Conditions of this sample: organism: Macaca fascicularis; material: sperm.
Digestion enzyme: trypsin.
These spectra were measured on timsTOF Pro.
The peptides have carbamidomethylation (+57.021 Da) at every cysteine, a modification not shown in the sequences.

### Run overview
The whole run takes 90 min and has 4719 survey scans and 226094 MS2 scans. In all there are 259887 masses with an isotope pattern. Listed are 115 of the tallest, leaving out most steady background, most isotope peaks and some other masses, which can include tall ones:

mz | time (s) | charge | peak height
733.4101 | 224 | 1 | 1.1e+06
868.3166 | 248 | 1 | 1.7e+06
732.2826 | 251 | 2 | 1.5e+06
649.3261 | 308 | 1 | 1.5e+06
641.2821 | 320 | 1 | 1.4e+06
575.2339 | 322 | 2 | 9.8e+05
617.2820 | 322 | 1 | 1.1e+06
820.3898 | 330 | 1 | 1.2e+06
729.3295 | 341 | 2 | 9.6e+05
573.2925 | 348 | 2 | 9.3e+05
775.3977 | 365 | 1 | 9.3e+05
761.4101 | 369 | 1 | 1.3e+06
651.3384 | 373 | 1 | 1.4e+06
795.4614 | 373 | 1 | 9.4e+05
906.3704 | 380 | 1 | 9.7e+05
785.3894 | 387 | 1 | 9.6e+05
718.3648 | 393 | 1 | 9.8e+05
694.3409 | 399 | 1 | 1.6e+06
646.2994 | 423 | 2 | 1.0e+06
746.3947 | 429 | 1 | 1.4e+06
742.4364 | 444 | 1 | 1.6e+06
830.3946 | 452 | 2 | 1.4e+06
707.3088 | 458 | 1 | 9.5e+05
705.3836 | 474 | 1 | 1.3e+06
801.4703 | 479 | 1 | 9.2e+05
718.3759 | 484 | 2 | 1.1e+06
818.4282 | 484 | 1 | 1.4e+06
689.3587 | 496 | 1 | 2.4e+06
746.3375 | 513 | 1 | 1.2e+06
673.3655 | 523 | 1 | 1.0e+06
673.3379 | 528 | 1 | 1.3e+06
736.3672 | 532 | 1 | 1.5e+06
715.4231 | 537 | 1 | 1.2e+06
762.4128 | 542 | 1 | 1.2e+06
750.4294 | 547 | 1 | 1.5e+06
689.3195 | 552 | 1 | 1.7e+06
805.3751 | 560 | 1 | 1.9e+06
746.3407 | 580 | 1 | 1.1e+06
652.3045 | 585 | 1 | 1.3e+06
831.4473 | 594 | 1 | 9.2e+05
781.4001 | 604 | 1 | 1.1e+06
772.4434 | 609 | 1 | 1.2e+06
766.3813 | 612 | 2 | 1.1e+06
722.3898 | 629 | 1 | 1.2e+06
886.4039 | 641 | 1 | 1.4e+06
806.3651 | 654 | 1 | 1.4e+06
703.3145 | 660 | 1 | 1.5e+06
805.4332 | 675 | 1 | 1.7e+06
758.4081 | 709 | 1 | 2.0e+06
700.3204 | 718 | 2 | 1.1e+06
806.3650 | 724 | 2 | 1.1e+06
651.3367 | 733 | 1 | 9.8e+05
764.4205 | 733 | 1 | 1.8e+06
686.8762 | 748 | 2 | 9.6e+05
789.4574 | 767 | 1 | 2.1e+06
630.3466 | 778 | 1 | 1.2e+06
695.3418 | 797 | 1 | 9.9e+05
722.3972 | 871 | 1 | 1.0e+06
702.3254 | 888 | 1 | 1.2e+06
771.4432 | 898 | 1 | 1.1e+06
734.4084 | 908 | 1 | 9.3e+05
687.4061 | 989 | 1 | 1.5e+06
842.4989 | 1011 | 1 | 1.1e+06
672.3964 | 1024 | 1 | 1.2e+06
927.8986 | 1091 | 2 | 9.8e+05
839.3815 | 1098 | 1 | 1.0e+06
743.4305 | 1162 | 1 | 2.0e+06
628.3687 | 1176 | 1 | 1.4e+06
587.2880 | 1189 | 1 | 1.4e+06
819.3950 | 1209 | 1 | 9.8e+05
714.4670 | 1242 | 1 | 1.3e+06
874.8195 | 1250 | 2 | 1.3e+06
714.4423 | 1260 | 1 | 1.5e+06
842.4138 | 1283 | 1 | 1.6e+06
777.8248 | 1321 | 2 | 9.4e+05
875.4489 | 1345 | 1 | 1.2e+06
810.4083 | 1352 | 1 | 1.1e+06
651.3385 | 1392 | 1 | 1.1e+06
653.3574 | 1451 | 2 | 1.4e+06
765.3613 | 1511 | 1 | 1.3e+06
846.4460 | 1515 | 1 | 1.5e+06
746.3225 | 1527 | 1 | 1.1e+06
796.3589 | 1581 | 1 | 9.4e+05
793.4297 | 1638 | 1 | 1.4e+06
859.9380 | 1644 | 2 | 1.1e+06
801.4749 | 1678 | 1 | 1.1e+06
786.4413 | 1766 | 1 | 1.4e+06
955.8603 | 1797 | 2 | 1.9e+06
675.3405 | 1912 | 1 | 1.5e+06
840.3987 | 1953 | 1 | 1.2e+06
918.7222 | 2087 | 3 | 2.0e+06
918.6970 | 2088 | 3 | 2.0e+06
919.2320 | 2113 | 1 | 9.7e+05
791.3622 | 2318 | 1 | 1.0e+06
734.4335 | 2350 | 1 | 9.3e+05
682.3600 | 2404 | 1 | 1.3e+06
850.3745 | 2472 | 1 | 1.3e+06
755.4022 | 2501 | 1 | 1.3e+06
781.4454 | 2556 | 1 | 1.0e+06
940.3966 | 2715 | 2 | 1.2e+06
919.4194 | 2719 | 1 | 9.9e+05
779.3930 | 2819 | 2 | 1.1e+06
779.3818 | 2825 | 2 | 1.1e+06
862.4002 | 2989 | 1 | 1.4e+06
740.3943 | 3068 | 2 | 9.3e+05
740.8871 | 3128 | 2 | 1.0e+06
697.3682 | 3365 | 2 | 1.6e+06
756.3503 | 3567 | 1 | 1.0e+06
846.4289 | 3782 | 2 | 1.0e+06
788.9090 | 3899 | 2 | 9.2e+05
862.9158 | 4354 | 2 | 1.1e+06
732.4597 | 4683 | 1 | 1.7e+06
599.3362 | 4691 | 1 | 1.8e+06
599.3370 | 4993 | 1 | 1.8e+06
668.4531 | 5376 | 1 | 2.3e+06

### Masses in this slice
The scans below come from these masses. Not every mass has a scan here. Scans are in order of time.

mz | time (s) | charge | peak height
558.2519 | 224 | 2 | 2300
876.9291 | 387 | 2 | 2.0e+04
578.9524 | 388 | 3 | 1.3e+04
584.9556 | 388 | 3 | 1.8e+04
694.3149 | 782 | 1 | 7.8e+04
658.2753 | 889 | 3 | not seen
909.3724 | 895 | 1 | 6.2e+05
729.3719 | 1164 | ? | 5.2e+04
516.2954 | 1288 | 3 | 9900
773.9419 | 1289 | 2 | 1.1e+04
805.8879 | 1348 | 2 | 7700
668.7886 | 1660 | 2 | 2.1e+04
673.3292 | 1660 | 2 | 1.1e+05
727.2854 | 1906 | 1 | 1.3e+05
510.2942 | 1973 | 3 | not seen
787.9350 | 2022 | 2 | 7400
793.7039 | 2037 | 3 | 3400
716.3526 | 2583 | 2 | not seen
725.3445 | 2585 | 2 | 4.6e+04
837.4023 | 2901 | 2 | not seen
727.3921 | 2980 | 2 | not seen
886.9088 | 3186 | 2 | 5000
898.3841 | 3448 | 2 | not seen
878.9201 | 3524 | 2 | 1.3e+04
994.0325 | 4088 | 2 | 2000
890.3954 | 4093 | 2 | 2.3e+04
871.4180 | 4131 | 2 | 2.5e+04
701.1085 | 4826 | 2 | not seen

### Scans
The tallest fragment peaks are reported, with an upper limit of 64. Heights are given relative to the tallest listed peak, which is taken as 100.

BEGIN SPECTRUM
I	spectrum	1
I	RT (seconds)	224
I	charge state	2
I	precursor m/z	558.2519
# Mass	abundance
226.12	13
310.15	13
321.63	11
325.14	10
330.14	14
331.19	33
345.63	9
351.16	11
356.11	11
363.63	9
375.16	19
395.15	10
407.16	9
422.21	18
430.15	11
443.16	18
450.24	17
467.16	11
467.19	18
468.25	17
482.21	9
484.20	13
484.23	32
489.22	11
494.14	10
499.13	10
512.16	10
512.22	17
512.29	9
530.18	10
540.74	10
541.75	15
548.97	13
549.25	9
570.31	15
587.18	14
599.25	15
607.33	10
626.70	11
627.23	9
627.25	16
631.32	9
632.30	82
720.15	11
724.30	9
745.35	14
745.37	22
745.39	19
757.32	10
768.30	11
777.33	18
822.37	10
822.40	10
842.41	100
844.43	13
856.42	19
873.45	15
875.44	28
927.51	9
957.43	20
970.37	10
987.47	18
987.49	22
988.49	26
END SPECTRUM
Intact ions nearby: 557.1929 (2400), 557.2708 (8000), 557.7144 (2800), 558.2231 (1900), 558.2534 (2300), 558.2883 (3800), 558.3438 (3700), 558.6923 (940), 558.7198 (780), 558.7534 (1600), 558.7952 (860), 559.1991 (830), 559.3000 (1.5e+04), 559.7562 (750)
Leading candidate: GTDPNYHPSK, 99%
Peak annotations: y3 at 331.19; internal PNY at 375.16; y4-18 at 450.24; b5-18 at 467.19; y4 at 468.25; internal PNYH at 512.22; parent-18^2 at 549.25; y5 at 631.32; y6 at 745.37; b7-17 at 768.30; y7 at 842.41; y8 at 957.43

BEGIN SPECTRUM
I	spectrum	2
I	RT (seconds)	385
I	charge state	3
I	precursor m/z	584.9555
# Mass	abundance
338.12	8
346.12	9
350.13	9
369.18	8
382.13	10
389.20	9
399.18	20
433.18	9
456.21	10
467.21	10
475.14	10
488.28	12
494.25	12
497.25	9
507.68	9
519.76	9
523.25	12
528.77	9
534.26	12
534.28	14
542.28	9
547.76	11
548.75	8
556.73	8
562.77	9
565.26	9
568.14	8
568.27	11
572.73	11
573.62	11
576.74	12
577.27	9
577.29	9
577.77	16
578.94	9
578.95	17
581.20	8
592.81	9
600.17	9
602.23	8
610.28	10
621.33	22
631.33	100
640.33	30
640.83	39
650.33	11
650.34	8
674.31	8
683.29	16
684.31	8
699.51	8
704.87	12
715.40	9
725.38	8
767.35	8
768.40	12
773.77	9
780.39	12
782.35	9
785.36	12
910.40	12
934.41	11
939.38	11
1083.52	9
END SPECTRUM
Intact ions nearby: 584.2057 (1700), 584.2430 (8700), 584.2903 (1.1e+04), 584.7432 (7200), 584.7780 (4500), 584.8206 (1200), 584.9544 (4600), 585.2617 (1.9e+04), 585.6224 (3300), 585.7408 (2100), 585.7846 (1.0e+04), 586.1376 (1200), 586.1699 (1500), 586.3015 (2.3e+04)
Leading candidate: ESEKPVDSLHPGSATAK, 90%
Peak annotations: b3 at 346.12; b4-18 at 456.21; y6 at 534.28; y11^2 at 542.28; parent-18^3 at 578.95; y7 at 631.33; y13^2 at 640.33; y13^2 iso1 at 640.83; b7-18 at 767.35; y8 at 768.40; b7 at 785.36; y11 at 1083.52

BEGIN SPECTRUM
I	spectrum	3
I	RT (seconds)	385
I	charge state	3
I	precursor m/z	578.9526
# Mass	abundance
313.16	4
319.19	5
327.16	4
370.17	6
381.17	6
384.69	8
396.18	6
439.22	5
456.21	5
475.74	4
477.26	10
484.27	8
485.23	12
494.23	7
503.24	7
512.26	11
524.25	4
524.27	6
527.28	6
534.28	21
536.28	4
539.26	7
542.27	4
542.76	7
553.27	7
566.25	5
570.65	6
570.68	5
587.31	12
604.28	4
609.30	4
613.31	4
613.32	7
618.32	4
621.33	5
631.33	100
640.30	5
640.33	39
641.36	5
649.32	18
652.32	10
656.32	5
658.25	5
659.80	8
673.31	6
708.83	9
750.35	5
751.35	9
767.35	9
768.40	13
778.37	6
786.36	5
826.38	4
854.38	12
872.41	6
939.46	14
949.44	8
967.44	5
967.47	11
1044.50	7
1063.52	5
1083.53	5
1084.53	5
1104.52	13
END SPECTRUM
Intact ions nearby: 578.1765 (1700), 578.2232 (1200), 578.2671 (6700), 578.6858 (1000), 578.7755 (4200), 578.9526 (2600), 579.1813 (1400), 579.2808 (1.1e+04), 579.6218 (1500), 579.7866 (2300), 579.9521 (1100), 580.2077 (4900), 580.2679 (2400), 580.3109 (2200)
Against scan 2, the neutral mass is about 18.01 Da lighter. Recurring here: that scan's y6, y7, y8, y11 and y13^2. Moved by the same mass: scan 2's b7 to 767.35.
Leading candidate: (-18.01)-ESEKPVDSLHPGSATAK, 60% / none of these, 40%
Peak annotations: y3 at 319.19; y8^2 at 384.69; b4 at 456.21; y10-18^2 at 475.74; y5 at 477.26; internal PGSATA at 485.23; internal PVDSL at 512.26; y6 at 534.28; y11^2 at 542.27; y7-18 at 613.32; y7 at 631.33; y13^2 at 640.33; b6 at 652.32; b13^2 at 673.31; b14^2 at 708.83; b15-18^2 at 750.35; y8-17 at 751.35; b7 at 767.35; y8 at 768.40; b16-17^2 at 786.36; a8 at 826.38; b8 at 854.38; a9 at 939.46; b9-18 at 949.44; b9 at 967.47; y11 at 1083.53; y11 iso1 at 1084.53; b10 at 1104.52

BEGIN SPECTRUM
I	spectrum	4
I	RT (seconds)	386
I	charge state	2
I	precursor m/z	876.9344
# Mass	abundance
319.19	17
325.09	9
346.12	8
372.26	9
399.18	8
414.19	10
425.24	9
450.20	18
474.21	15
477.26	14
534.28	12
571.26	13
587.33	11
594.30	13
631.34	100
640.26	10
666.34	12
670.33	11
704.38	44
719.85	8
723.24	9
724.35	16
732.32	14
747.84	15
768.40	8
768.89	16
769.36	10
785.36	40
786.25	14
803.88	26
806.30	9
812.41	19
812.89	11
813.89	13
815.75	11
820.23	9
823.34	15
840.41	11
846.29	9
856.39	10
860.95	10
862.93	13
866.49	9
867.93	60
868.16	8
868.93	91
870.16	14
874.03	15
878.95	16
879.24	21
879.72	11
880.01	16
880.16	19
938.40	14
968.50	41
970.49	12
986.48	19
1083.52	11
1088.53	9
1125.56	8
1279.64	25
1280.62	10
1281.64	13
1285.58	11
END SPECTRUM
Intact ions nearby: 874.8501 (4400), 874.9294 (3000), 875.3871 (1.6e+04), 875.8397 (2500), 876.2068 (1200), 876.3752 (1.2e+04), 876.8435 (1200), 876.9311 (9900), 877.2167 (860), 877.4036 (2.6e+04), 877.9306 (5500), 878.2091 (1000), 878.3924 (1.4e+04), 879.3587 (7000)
The same neutral mass as scan 2, at another charge and at about the same time. Shared peaks include that scan's b3, b7, y6, y7, y8 and y11.
Leading candidate: ESEKPVDSLHPGSATAK, 99%
Peak annotations: y3 at 319.19; b3 at 346.12; internal PVDS at 399.18; b4 at 474.21; y5 at 477.26; y6 at 534.28; b5 at 571.26; y7 at 631.34; b6 at 670.33; y14^2 at 704.38; y8 at 768.40; y15^2 at 768.89; b7 at 785.36; b16^2 at 803.88; y16^2 at 812.41; parent-18^2 at 867.93; y10 at 968.50; y11 at 1083.52; y13 at 1279.64

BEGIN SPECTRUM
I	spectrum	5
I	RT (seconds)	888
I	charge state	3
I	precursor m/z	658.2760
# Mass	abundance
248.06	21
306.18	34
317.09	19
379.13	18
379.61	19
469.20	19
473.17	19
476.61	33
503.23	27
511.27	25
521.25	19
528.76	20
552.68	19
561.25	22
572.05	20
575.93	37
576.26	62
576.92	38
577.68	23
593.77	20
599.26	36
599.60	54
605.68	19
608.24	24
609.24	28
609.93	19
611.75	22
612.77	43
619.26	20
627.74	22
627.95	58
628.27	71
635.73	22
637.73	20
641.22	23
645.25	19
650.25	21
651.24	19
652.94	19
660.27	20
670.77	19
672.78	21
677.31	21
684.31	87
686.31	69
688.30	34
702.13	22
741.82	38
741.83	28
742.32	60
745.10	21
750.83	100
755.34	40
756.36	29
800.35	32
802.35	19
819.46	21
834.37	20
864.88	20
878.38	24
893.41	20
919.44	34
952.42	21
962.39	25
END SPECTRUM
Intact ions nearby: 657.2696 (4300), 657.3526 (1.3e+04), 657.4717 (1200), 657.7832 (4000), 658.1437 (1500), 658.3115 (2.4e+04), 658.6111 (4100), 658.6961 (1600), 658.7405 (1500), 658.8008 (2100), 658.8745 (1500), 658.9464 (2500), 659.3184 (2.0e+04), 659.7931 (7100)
Leading candidate: SCS(-18.01)GVEFSTSGHAYTDTGK, 25% / SCSGVE(-18.01)FSTSGHAYTDTGK, 10% / none of these, 65%
Peak annotations under the best match: b2 at 248.06; b3 at 317.09; b5 at 473.17; y5-18 at 503.23; y5 at 521.25; y12^2 at 612.77; b13^2 at 645.25; y6 at 684.31; y13^2 at 686.31; y14-18^2 at 741.82; y14-18^2 iso1 at 742.32; y14^2 at 750.83; y7 at 755.34; y15^2 at 800.35

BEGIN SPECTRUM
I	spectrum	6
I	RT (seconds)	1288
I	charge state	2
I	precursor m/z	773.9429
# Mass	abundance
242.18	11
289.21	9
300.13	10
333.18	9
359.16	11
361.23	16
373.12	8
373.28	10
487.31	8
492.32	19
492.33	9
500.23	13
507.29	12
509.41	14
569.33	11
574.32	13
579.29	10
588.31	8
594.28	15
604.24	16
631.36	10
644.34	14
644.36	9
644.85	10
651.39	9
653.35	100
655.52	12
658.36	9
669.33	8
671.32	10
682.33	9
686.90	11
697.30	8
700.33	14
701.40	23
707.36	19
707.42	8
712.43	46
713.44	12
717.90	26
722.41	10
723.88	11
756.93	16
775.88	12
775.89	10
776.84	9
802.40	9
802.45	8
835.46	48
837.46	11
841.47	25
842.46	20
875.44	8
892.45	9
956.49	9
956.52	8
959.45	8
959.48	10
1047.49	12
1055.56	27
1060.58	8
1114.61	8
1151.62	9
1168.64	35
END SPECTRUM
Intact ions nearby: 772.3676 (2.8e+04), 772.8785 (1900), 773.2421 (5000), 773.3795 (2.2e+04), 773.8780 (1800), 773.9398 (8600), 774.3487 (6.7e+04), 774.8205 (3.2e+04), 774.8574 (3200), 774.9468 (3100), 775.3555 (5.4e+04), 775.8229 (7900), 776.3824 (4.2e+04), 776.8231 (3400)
Leading candidate: LKHLVDEPQNLIK, 99%
Peak annotations: b2 at 242.18; b3-18 at 361.23; y3 at 373.28; y4 at 487.31; b4 at 492.33; b10-17^2 at 579.29; b11^2 at 644.36; y11-17^2 at 644.85; y11^2 at 653.35; y6 at 712.43; b7 at 835.46; y7 at 841.47; y8 at 956.49; y9 at 1055.56; b9 at 1060.58; y10-17 at 1151.62; y10 at 1168.64

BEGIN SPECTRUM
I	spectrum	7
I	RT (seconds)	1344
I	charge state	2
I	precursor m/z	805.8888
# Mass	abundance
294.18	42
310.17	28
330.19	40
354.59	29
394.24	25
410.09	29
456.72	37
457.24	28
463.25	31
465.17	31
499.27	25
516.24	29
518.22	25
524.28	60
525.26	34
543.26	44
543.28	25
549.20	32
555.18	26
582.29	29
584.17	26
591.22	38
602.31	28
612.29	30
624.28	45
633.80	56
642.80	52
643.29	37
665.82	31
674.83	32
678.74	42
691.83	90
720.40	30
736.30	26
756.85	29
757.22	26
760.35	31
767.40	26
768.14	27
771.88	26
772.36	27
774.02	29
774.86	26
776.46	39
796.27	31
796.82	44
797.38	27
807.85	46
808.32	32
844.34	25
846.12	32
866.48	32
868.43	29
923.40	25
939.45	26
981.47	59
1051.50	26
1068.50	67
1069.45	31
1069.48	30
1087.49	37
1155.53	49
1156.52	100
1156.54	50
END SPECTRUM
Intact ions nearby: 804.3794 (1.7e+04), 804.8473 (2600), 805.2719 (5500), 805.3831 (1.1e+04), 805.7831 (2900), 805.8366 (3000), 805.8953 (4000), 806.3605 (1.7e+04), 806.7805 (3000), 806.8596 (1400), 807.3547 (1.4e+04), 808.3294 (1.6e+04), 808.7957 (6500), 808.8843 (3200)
Leading candidate: EVVQSSNTNQMVFK, 90%
Peak annotations: y2 at 294.18; b3-18 at 310.17; y4 at 524.28; b5-18 at 525.26; b6-18 at 612.29; y12^2 at 691.83; parent-17^2 at 797.38; y8 at 981.47; y9 at 1068.50; b10-18 at 1069.48; b10 at 1087.49; y10 at 1155.53

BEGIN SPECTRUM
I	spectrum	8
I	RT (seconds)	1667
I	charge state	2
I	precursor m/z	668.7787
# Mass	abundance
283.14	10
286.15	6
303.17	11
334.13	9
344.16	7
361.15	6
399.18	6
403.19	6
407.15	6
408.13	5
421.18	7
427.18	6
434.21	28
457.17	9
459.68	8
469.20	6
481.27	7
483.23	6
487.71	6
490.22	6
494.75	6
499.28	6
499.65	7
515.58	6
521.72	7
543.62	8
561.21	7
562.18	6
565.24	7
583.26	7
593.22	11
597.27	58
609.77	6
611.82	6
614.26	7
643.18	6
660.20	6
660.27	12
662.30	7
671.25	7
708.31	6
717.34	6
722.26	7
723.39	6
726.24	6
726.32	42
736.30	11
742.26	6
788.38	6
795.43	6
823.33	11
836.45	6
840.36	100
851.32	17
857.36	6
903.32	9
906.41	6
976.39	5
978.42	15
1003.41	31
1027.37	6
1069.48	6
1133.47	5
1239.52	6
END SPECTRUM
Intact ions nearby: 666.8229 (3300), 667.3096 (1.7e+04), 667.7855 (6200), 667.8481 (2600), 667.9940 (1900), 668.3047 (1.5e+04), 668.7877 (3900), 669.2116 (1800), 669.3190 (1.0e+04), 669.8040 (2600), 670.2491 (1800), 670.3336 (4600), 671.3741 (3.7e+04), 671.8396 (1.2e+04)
Leading candidate: EGFYNEYMQR, 99%
Peak annotations: y2-17 at 286.15; y2 at 303.17; b3 at 334.13; internal YNE at 407.15; y3 at 434.21; b5-18 at 593.22; y4 at 597.27; parent-17^2 at 660.27; y5-18 at 708.31; b6-18 at 722.26; y5 at 726.32; y6-17 at 823.33; y6 at 840.36; y7 at 1003.41; y8-17 at 1133.47

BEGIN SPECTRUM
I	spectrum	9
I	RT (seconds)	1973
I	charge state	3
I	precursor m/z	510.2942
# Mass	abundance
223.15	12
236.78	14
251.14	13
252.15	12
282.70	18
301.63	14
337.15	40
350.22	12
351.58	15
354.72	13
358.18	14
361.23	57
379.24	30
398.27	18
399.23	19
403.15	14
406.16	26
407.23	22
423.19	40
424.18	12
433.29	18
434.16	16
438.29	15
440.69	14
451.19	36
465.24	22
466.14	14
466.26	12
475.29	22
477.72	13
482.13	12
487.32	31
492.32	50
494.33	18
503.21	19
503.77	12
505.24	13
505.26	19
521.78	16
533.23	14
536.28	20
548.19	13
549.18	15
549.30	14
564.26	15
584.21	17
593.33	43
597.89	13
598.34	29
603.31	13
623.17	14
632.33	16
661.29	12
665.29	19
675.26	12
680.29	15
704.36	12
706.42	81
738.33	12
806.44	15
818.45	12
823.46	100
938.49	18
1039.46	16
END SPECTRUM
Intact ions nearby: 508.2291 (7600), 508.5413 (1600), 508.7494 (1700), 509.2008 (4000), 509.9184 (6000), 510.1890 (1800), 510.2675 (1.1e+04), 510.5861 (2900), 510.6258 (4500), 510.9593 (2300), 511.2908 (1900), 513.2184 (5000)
Leading candidate: LKHLVDE(-18.01)PQNLIK, 35% / none of these, 65%
Peak annotations: internal E(-18.01)PQ at 337.15; b3-18 at 361.23; b3 at 379.24; internal E(-18.01)PQN at 451.19; b4-17 at 475.29; y4 at 487.32; b4 at 492.32; b9^2 at 521.78; y5-17 at 598.34; b6 at 706.42; y7-17 at 806.44; y7 at 823.46; y8 at 938.49

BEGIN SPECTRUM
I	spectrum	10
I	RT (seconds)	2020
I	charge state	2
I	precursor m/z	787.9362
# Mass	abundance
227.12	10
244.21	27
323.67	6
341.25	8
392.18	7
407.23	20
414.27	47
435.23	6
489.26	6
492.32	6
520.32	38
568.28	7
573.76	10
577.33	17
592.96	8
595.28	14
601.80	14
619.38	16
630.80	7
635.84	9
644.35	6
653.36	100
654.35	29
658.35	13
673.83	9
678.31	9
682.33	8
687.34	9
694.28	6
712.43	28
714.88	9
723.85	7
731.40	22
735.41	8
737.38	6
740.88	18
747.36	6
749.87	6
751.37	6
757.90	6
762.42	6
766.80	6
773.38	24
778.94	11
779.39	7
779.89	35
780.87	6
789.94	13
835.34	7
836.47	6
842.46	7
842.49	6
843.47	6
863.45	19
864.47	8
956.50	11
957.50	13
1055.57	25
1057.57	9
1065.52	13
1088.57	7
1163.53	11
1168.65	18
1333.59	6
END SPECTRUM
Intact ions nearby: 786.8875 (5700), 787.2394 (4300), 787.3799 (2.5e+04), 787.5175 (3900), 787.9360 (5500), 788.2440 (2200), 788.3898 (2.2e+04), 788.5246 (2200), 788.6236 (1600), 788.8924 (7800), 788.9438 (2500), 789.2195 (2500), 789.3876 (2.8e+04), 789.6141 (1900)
Compared with scan 6, this peptide measures about 27.99 Da heavier. Recurring here: scan 6's y6, y8, y9, y10 and y11^2. Moved by the same mass, divided by the ion's charge: scan 6's b4 to 520.32, b7 to 863.45, b9 to 1088.57, b11^2 to 658.35.
Leading candidate: (+27.99)-LKHLVDEPQNLIK, 80% / none of these, 20%
Peak annotations: b3 at 407.23; b4 at 520.32; b10^2 at 601.80; b5 at 619.38; y11-18^2 at 644.35; y11^2 at 653.36; b11^2 at 658.35; y6 at 712.43; b12^2 at 714.88; parent-18^2 at 778.94; b7 at 863.45; y8 at 956.50; y9 at 1055.57; b9 at 1088.57; y10 at 1168.65

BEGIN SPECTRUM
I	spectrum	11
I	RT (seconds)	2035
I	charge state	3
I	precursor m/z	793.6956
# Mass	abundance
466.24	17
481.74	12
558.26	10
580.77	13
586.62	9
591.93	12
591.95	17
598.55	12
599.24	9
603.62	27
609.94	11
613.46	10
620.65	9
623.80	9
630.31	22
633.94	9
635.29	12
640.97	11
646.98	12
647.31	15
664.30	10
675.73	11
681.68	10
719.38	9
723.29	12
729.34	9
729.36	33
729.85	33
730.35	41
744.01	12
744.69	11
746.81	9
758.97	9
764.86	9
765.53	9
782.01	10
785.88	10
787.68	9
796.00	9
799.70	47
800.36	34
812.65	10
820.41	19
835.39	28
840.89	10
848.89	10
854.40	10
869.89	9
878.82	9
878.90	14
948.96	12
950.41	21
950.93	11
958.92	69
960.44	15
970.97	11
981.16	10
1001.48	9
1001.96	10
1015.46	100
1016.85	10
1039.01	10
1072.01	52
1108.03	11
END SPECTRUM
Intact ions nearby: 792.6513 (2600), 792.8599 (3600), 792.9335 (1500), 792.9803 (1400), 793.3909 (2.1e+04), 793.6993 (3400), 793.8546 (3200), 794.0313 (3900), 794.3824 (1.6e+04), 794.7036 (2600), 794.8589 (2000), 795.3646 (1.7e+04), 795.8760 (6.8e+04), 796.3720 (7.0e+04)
Leading candidate: IQHSITAQDHQPTPDSCIISM, 80% / none of these, 20%
Peak annotations: b4 at 466.24; b11^2 at 630.31; b13^2 at 729.36; parent-18^3 at 787.68; b15^2 at 835.39; b16-18^2 at 869.89; b16^2 at 878.90; b17-17^2 at 950.41; b17^2 at 958.92; b18^2 at 1015.46; b19^2 at 1072.01

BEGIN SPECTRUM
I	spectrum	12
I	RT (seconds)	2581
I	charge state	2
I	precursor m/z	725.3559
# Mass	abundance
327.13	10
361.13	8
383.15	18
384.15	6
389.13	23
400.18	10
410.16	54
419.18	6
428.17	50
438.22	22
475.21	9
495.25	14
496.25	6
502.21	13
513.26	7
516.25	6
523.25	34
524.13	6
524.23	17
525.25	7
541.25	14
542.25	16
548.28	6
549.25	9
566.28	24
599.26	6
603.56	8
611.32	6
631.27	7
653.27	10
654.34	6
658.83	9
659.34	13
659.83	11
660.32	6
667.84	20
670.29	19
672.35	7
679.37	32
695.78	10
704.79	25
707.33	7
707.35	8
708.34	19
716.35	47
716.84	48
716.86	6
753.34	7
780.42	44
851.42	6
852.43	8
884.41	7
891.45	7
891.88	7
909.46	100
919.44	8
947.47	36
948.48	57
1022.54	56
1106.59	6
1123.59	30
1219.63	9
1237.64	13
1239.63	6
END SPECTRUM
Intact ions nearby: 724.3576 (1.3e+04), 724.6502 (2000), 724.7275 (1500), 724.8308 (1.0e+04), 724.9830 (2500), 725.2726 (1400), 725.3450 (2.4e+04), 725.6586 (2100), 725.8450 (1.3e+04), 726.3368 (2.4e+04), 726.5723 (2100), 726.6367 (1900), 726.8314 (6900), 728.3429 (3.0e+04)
Leading candidate: DPNTIETLQSFGK, 99%
Peak annotations: b3 at 327.13; a4 at 400.18; b4-18 at 410.16; b4 at 428.17; y4 at 438.22; a5 at 513.26; b5-18 at 523.25; b5-17 at 524.23; b5 at 541.25; y5-18 at 548.28; y5-17 at 549.25; y5 at 566.28; b6-17 at 653.27; y12-18^2 at 658.83; y12-17^2 at 659.34; y12^2 at 667.84; b6 at 670.29; y6 at 679.37; parent-18^2 at 716.35; parent-17^2 at 716.84; b7-18 at 753.34; y7 at 780.42; b8 at 884.41; y8-18 at 891.45; y8 at 909.46; y9 at 1022.54; y10 at 1123.59; y11-18 at 1219.63; y11 at 1237.64

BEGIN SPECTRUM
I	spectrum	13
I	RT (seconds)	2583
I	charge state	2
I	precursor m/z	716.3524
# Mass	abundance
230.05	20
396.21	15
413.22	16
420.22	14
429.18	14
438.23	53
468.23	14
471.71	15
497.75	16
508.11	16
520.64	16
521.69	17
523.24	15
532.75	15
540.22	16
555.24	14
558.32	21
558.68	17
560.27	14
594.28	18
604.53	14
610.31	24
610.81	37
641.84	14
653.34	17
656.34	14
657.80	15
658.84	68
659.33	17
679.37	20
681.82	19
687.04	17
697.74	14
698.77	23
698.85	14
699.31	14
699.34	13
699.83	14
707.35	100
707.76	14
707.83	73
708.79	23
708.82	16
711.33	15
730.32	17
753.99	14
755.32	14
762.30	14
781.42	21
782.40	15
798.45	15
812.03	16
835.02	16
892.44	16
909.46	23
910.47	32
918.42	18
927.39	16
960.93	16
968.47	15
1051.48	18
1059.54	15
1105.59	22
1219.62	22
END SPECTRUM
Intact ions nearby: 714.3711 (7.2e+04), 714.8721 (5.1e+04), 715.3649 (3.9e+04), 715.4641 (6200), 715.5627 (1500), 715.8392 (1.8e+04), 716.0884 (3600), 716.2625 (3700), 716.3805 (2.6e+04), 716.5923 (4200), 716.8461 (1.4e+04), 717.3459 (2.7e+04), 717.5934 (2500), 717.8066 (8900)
Relative to scan 12, this peptide measures about 18.01 Da lighter. Shared peaks include scan 12's y4, y6 and y8. Shifted by that mass, divided by the ion's charge: scan 12's b5 to 523.24, y10 to 1105.59, y11 to 1219.62, y12^2 to 658.84.
Leading candidate: DPNT(-18.01)IETLQSFGK, 85% / none of these, 15%
Peak annotations: y4-18 at 420.22; y4 at 438.23; b5 at 523.24; y11^2 at 610.31; y12^2 at 658.84; y6 at 679.37; parent-18^2 at 707.35; parent-17^2 at 707.83; y8-17 at 892.44; y8 at 909.46; y10 at 1105.59; y11 at 1219.62

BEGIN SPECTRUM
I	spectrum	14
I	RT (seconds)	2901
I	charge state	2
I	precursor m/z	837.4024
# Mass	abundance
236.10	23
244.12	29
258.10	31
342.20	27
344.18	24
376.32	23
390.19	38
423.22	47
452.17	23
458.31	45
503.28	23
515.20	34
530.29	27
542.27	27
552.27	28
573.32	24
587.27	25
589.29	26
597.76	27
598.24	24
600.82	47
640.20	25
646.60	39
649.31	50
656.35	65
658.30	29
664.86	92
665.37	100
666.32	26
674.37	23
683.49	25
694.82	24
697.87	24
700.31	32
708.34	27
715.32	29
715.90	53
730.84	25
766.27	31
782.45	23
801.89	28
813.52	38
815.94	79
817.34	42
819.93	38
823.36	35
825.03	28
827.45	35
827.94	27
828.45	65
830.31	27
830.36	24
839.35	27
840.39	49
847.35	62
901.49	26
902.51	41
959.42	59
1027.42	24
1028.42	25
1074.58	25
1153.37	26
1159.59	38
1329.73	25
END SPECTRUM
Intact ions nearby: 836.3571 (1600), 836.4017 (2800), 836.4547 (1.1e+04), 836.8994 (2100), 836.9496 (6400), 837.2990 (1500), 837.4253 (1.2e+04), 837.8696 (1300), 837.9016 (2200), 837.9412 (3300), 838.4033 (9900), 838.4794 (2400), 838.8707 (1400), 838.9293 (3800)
Leading candidate: NVGDEGGFAPNILENK, 75% / none of these, 25%
Peak annotations: y2-17 at 244.12; y3 at 390.19; y4 at 503.28; b5 at 515.20; y14^2 at 730.84; y7 at 827.45; b9-17 at 830.31; b9 at 847.35; y11 at 1159.59

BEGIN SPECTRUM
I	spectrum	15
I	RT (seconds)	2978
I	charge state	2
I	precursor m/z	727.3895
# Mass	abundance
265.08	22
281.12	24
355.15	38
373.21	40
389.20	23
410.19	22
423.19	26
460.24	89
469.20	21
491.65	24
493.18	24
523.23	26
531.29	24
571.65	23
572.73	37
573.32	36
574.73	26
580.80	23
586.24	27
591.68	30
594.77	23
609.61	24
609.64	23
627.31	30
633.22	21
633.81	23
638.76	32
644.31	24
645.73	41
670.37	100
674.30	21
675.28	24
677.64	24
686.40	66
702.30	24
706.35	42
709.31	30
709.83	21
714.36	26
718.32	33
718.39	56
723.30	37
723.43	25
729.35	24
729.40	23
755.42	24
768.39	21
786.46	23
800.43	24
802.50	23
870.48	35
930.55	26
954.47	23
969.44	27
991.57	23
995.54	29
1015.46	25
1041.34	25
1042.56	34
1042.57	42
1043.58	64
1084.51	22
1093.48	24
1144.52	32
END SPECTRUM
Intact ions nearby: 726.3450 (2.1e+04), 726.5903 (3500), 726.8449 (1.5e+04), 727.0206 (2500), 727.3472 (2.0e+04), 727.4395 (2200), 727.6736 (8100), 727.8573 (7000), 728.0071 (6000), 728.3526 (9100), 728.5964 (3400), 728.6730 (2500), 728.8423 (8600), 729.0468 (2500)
Leading candidate: NPSIN(+0.98)QILLSPEK, 80% / NPSINQ(+0.98)ILLSPEK, 20%
Peak annotations under the best match: b3-18 at 281.12; y3 at 373.21; y4 at 460.24; y5 at 573.32; y12^2 at 670.37; y6 at 686.40; parent-18^2 at 718.39; b7 at 768.39; y9 at 1042.57

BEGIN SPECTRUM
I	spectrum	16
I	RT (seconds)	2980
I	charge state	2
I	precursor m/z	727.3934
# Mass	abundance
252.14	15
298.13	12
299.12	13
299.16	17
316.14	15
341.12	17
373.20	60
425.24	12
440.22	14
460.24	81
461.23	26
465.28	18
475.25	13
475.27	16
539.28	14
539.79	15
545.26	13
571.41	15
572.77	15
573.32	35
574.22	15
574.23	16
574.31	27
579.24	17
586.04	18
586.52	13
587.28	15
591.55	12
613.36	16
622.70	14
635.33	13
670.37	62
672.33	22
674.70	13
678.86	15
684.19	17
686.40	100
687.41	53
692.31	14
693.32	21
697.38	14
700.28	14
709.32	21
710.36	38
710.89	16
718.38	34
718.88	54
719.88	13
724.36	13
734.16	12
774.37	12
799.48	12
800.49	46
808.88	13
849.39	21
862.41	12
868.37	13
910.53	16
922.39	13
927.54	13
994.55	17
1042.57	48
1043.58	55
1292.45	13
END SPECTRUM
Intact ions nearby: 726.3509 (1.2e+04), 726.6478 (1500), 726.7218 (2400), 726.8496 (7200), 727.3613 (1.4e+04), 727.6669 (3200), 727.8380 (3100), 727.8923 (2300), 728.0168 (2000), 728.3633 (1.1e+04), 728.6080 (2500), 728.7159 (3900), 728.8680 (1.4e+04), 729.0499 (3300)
Leading candidate: NPSIN(+0.98)QILLSPEK, 98%
Peak annotations: y3 at 373.20; y4 at 460.24; y5 at 573.32; y12^2 at 670.37; y6 at 686.40; parent-18^2 at 718.38; parent-17^2 at 718.88; y7 at 799.48; y8-17 at 910.53; y8 at 927.54; b9 at 994.55; y9 at 1042.57; y9 iso1 at 1043.58

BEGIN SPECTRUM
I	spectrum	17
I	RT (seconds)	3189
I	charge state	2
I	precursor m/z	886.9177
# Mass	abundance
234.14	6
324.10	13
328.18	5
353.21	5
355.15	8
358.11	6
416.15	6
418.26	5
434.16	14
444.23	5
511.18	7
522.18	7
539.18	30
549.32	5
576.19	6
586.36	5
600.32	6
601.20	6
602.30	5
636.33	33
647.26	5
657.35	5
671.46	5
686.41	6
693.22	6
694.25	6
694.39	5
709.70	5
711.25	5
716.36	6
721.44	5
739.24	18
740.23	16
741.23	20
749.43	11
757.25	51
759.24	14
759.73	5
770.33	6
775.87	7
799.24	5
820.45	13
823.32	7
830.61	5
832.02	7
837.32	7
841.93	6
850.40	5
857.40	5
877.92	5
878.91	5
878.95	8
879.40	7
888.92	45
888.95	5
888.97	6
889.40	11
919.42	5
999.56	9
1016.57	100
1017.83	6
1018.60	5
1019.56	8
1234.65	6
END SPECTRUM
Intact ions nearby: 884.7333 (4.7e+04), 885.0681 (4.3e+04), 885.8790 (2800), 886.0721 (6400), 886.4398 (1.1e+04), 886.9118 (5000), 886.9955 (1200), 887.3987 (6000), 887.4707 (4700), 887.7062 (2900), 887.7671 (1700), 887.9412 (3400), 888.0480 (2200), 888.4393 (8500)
Leading candidate: YCNTW(+31.99)PVAISMLASK, 90%
Peak annotations: y2 at 234.14; b2 at 324.10; internal NTW(+31.99)-18 at 416.15; y4 at 418.26; internal NTW(+31.99) at 434.16; b4 at 539.18; y6 at 636.33; y13-18^2 at 716.36; b5-18 at 739.24; b5-17 at 740.23; y7 at 749.43; b5 at 757.25; y8 at 820.45; parent-18^2 at 877.92; y10-17 at 999.56; y10 at 1016.57; y11 at 1234.65

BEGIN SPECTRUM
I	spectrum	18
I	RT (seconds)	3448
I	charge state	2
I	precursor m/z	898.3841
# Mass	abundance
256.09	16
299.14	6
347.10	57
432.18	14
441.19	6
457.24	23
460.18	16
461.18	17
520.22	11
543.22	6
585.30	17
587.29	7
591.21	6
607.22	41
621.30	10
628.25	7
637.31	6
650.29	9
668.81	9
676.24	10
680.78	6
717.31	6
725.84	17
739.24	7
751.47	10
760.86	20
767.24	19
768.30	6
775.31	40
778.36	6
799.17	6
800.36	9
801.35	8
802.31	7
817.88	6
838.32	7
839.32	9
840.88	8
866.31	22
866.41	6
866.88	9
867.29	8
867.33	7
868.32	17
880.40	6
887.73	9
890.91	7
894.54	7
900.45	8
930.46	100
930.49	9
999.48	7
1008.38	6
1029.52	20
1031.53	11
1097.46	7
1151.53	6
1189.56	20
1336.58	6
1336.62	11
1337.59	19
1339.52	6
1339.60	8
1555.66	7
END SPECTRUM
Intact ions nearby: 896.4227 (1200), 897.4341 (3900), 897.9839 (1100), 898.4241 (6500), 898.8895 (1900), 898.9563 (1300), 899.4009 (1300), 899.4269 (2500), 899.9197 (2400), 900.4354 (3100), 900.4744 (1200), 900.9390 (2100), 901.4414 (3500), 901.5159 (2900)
Leading candidate: DCAIM(+15.99)CVPTFQFYK, 99%
Peak annotations: b3 at 347.10; a4 at 432.18; y3 at 457.24; b4 at 460.18; internal IM(+15.99)CV at 520.22; b5-64 at 543.22; y4 at 585.30; b5 at 607.22; internal PTFQF at 621.30; y10^2 at 668.81; y12^2 at 760.86; b6 at 767.24; a7 at 838.32; y13^2 at 840.88; b7 at 866.31; y7 at 930.46; y8 at 1029.52; y9 at 1189.56; y10 at 1336.58; b11 at 1339.52

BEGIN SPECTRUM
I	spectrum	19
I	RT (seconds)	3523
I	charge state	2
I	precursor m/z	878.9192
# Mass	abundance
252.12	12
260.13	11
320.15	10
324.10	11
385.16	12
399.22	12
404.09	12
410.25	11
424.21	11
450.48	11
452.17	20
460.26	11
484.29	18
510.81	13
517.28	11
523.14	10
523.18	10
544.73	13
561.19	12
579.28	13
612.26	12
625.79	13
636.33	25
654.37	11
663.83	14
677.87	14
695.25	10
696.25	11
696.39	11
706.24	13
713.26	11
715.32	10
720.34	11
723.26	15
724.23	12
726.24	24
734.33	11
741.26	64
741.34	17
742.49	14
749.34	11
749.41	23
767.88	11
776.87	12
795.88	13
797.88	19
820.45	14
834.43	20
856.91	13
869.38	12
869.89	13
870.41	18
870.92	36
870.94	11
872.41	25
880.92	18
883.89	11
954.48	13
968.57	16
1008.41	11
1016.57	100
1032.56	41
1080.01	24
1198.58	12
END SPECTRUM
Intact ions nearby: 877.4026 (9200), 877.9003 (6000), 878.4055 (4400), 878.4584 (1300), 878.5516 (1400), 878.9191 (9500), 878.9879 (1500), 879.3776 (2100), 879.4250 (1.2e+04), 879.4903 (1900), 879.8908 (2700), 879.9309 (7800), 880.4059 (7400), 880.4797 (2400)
Leading candidate: YCNTW(+15.99)PVAISMLASK, 40% / none of these, 60%
Peak annotations: b2 at 324.10; y9^2 at 460.26; y6 at 636.33; a5 at 713.26; b5-18 at 723.26; b5-17 at 724.23; b5 at 741.26; y7 at 749.41; y8 at 820.45; parent-17^2 at 870.41; parent-17^2 iso1 at 870.92; b8 at 1008.41; y10 at 1016.57

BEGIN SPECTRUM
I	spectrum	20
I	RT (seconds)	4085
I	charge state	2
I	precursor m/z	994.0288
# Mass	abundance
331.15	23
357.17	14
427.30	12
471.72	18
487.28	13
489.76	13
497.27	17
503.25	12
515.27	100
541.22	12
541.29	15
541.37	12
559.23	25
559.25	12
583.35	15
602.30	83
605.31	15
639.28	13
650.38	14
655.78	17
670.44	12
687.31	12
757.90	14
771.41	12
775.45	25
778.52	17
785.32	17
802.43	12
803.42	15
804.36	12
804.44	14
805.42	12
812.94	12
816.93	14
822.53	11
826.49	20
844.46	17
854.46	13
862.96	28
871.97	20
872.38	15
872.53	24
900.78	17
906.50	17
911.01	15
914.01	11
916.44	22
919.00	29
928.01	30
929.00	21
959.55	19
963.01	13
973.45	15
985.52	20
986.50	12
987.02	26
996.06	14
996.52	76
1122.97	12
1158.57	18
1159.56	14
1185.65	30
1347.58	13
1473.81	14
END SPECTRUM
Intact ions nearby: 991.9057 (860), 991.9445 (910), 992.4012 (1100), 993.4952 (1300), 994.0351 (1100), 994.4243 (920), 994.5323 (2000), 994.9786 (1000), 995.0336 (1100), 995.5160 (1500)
Leading candidate: unassigned

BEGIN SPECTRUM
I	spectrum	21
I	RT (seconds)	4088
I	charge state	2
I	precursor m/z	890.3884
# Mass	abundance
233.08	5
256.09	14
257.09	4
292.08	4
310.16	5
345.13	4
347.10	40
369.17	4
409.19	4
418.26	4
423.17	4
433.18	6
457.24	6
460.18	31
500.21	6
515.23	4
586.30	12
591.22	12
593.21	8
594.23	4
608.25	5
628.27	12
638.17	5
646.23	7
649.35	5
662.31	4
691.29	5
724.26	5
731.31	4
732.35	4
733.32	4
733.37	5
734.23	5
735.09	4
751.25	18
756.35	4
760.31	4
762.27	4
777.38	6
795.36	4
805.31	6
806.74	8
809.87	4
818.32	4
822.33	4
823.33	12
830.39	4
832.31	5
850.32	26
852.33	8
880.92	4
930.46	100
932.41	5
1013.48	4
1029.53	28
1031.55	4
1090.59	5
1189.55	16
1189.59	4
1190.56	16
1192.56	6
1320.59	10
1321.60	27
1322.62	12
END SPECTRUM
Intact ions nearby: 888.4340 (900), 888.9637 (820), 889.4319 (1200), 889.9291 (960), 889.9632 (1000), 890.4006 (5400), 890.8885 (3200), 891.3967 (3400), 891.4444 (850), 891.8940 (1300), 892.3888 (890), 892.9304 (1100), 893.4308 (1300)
Against scan 18, this peptide measures about 15.99 Da lighter. Shared peaks include scan 18's b3, b4, y3, y7, y8 and y9. Shifted by that mass: scan 18's b5 to 591.22, b6 to 751.25, b7 to 850.32, y10 to 1320.59.
Leading candidate: DCAIMCVPTFQFYK, 90%
Peak annotations: b3 at 347.10; y3 at 457.24; b4 at 460.18; b5 at 591.22; y5 at 732.35; b6 at 751.25; b7-18 at 832.31; b7 at 850.32; y7 at 930.46; y8 at 1029.53; y9 at 1189.59; y10 at 1320.59

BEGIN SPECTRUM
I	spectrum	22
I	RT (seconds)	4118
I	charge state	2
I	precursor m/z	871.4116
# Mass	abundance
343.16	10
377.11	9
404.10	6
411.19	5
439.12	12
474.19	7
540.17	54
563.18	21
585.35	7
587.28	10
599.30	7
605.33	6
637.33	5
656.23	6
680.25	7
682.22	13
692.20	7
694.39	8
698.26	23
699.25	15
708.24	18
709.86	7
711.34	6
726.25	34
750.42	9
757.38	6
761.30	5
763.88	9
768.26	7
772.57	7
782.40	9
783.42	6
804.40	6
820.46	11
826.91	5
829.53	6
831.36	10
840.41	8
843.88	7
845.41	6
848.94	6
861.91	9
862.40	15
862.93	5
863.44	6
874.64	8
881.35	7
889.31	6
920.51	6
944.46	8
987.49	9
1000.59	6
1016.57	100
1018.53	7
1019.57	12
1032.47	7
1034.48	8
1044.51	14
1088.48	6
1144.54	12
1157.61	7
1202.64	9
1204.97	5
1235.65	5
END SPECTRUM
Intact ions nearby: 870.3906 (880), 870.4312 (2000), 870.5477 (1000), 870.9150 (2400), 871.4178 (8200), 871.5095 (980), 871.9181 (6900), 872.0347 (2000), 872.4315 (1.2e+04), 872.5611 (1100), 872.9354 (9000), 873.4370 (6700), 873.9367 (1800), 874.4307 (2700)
Against scan 17, the neutral mass is about 31.01 Da lighter. The peaks in common include that scan's y8 and y10. Moved by the same mass: scan 17's b5 to 726.25.
Leading candidate: YCN(+0.98)TWPVAISMLASK, 55% / none of these, 45%
Peak annotations: internal CN(+0.98)T at 377.11; b3 at 439.12; b4 at 540.17; internal CN(+0.98)TW at 563.18; b5-18 at 708.24; y13^2 at 709.86; b5 at 726.25; y8 at 820.46; parent-18^2 at 862.40; y10 at 1016.57; b9-18 at 1088.48; y11 at 1202.64

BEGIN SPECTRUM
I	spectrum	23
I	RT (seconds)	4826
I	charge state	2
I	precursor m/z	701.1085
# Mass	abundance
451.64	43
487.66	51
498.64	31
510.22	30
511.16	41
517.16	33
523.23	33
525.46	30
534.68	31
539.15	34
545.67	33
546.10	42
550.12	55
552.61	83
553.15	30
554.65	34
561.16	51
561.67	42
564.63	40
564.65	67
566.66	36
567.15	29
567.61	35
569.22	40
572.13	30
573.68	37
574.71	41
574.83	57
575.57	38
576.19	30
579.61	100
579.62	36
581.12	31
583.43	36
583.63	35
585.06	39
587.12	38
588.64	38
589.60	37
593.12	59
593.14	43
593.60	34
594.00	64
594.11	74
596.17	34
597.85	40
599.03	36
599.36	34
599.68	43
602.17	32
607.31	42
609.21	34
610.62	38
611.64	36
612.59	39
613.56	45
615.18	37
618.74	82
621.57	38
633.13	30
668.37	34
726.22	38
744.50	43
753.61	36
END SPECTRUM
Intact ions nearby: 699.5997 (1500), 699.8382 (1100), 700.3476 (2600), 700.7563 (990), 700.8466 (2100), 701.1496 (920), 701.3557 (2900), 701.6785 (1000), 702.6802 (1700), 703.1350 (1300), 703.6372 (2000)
Leading candidate: no reliable match

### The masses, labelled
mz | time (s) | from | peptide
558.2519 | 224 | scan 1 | GTDPNYHPSK
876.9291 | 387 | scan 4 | ESEKPVDSLHPGSATAK
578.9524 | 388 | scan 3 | (-18.01)-ESEKPVDSLHPGSATAK (uncertain)
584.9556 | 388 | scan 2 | ESEKPVDSLHPGSATAK
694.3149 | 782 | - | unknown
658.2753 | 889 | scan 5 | SCS(-18.01)GVEFSTSGHAYTDTGK (only a guess)
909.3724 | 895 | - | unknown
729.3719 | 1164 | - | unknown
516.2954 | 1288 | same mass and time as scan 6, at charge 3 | LKHLVDEPQNLIK
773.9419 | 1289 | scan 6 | LKHLVDEPQNLIK
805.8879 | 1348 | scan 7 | EVVQSSNTNQMVFK
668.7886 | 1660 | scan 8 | EGFYNEYMQR
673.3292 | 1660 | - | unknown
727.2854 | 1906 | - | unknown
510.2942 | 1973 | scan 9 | LKHLVDE(-18.01)PQNLIK (only a guess)
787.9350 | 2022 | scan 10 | (+27.99)-LKHLVDEPQNLIK (uncertain)
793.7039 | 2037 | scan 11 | IQHSITAQDHQPTPDSCIISM (uncertain)
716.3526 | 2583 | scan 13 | DPNT(-18.01)IETLQSFGK
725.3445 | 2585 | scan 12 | DPNTIETLQSFGK
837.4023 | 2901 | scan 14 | NVGDEGGFAPNILENK (uncertain)
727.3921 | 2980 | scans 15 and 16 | NPSIN(+0.98)QILLSPEK
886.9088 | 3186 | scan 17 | YCNTW(+31.99)PVAISMLASK
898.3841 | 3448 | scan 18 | DCAIM(+15.99)CVPTFQFYK
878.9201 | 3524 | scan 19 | YCNTW(+15.99)PVAISMLASK (only a guess)
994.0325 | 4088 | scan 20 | unknown
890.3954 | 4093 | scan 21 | DCAIMCVPTFQFYK
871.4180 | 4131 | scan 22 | YCN(+0.98)TWPVAISMLASK (uncertain)
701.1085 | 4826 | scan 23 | unknown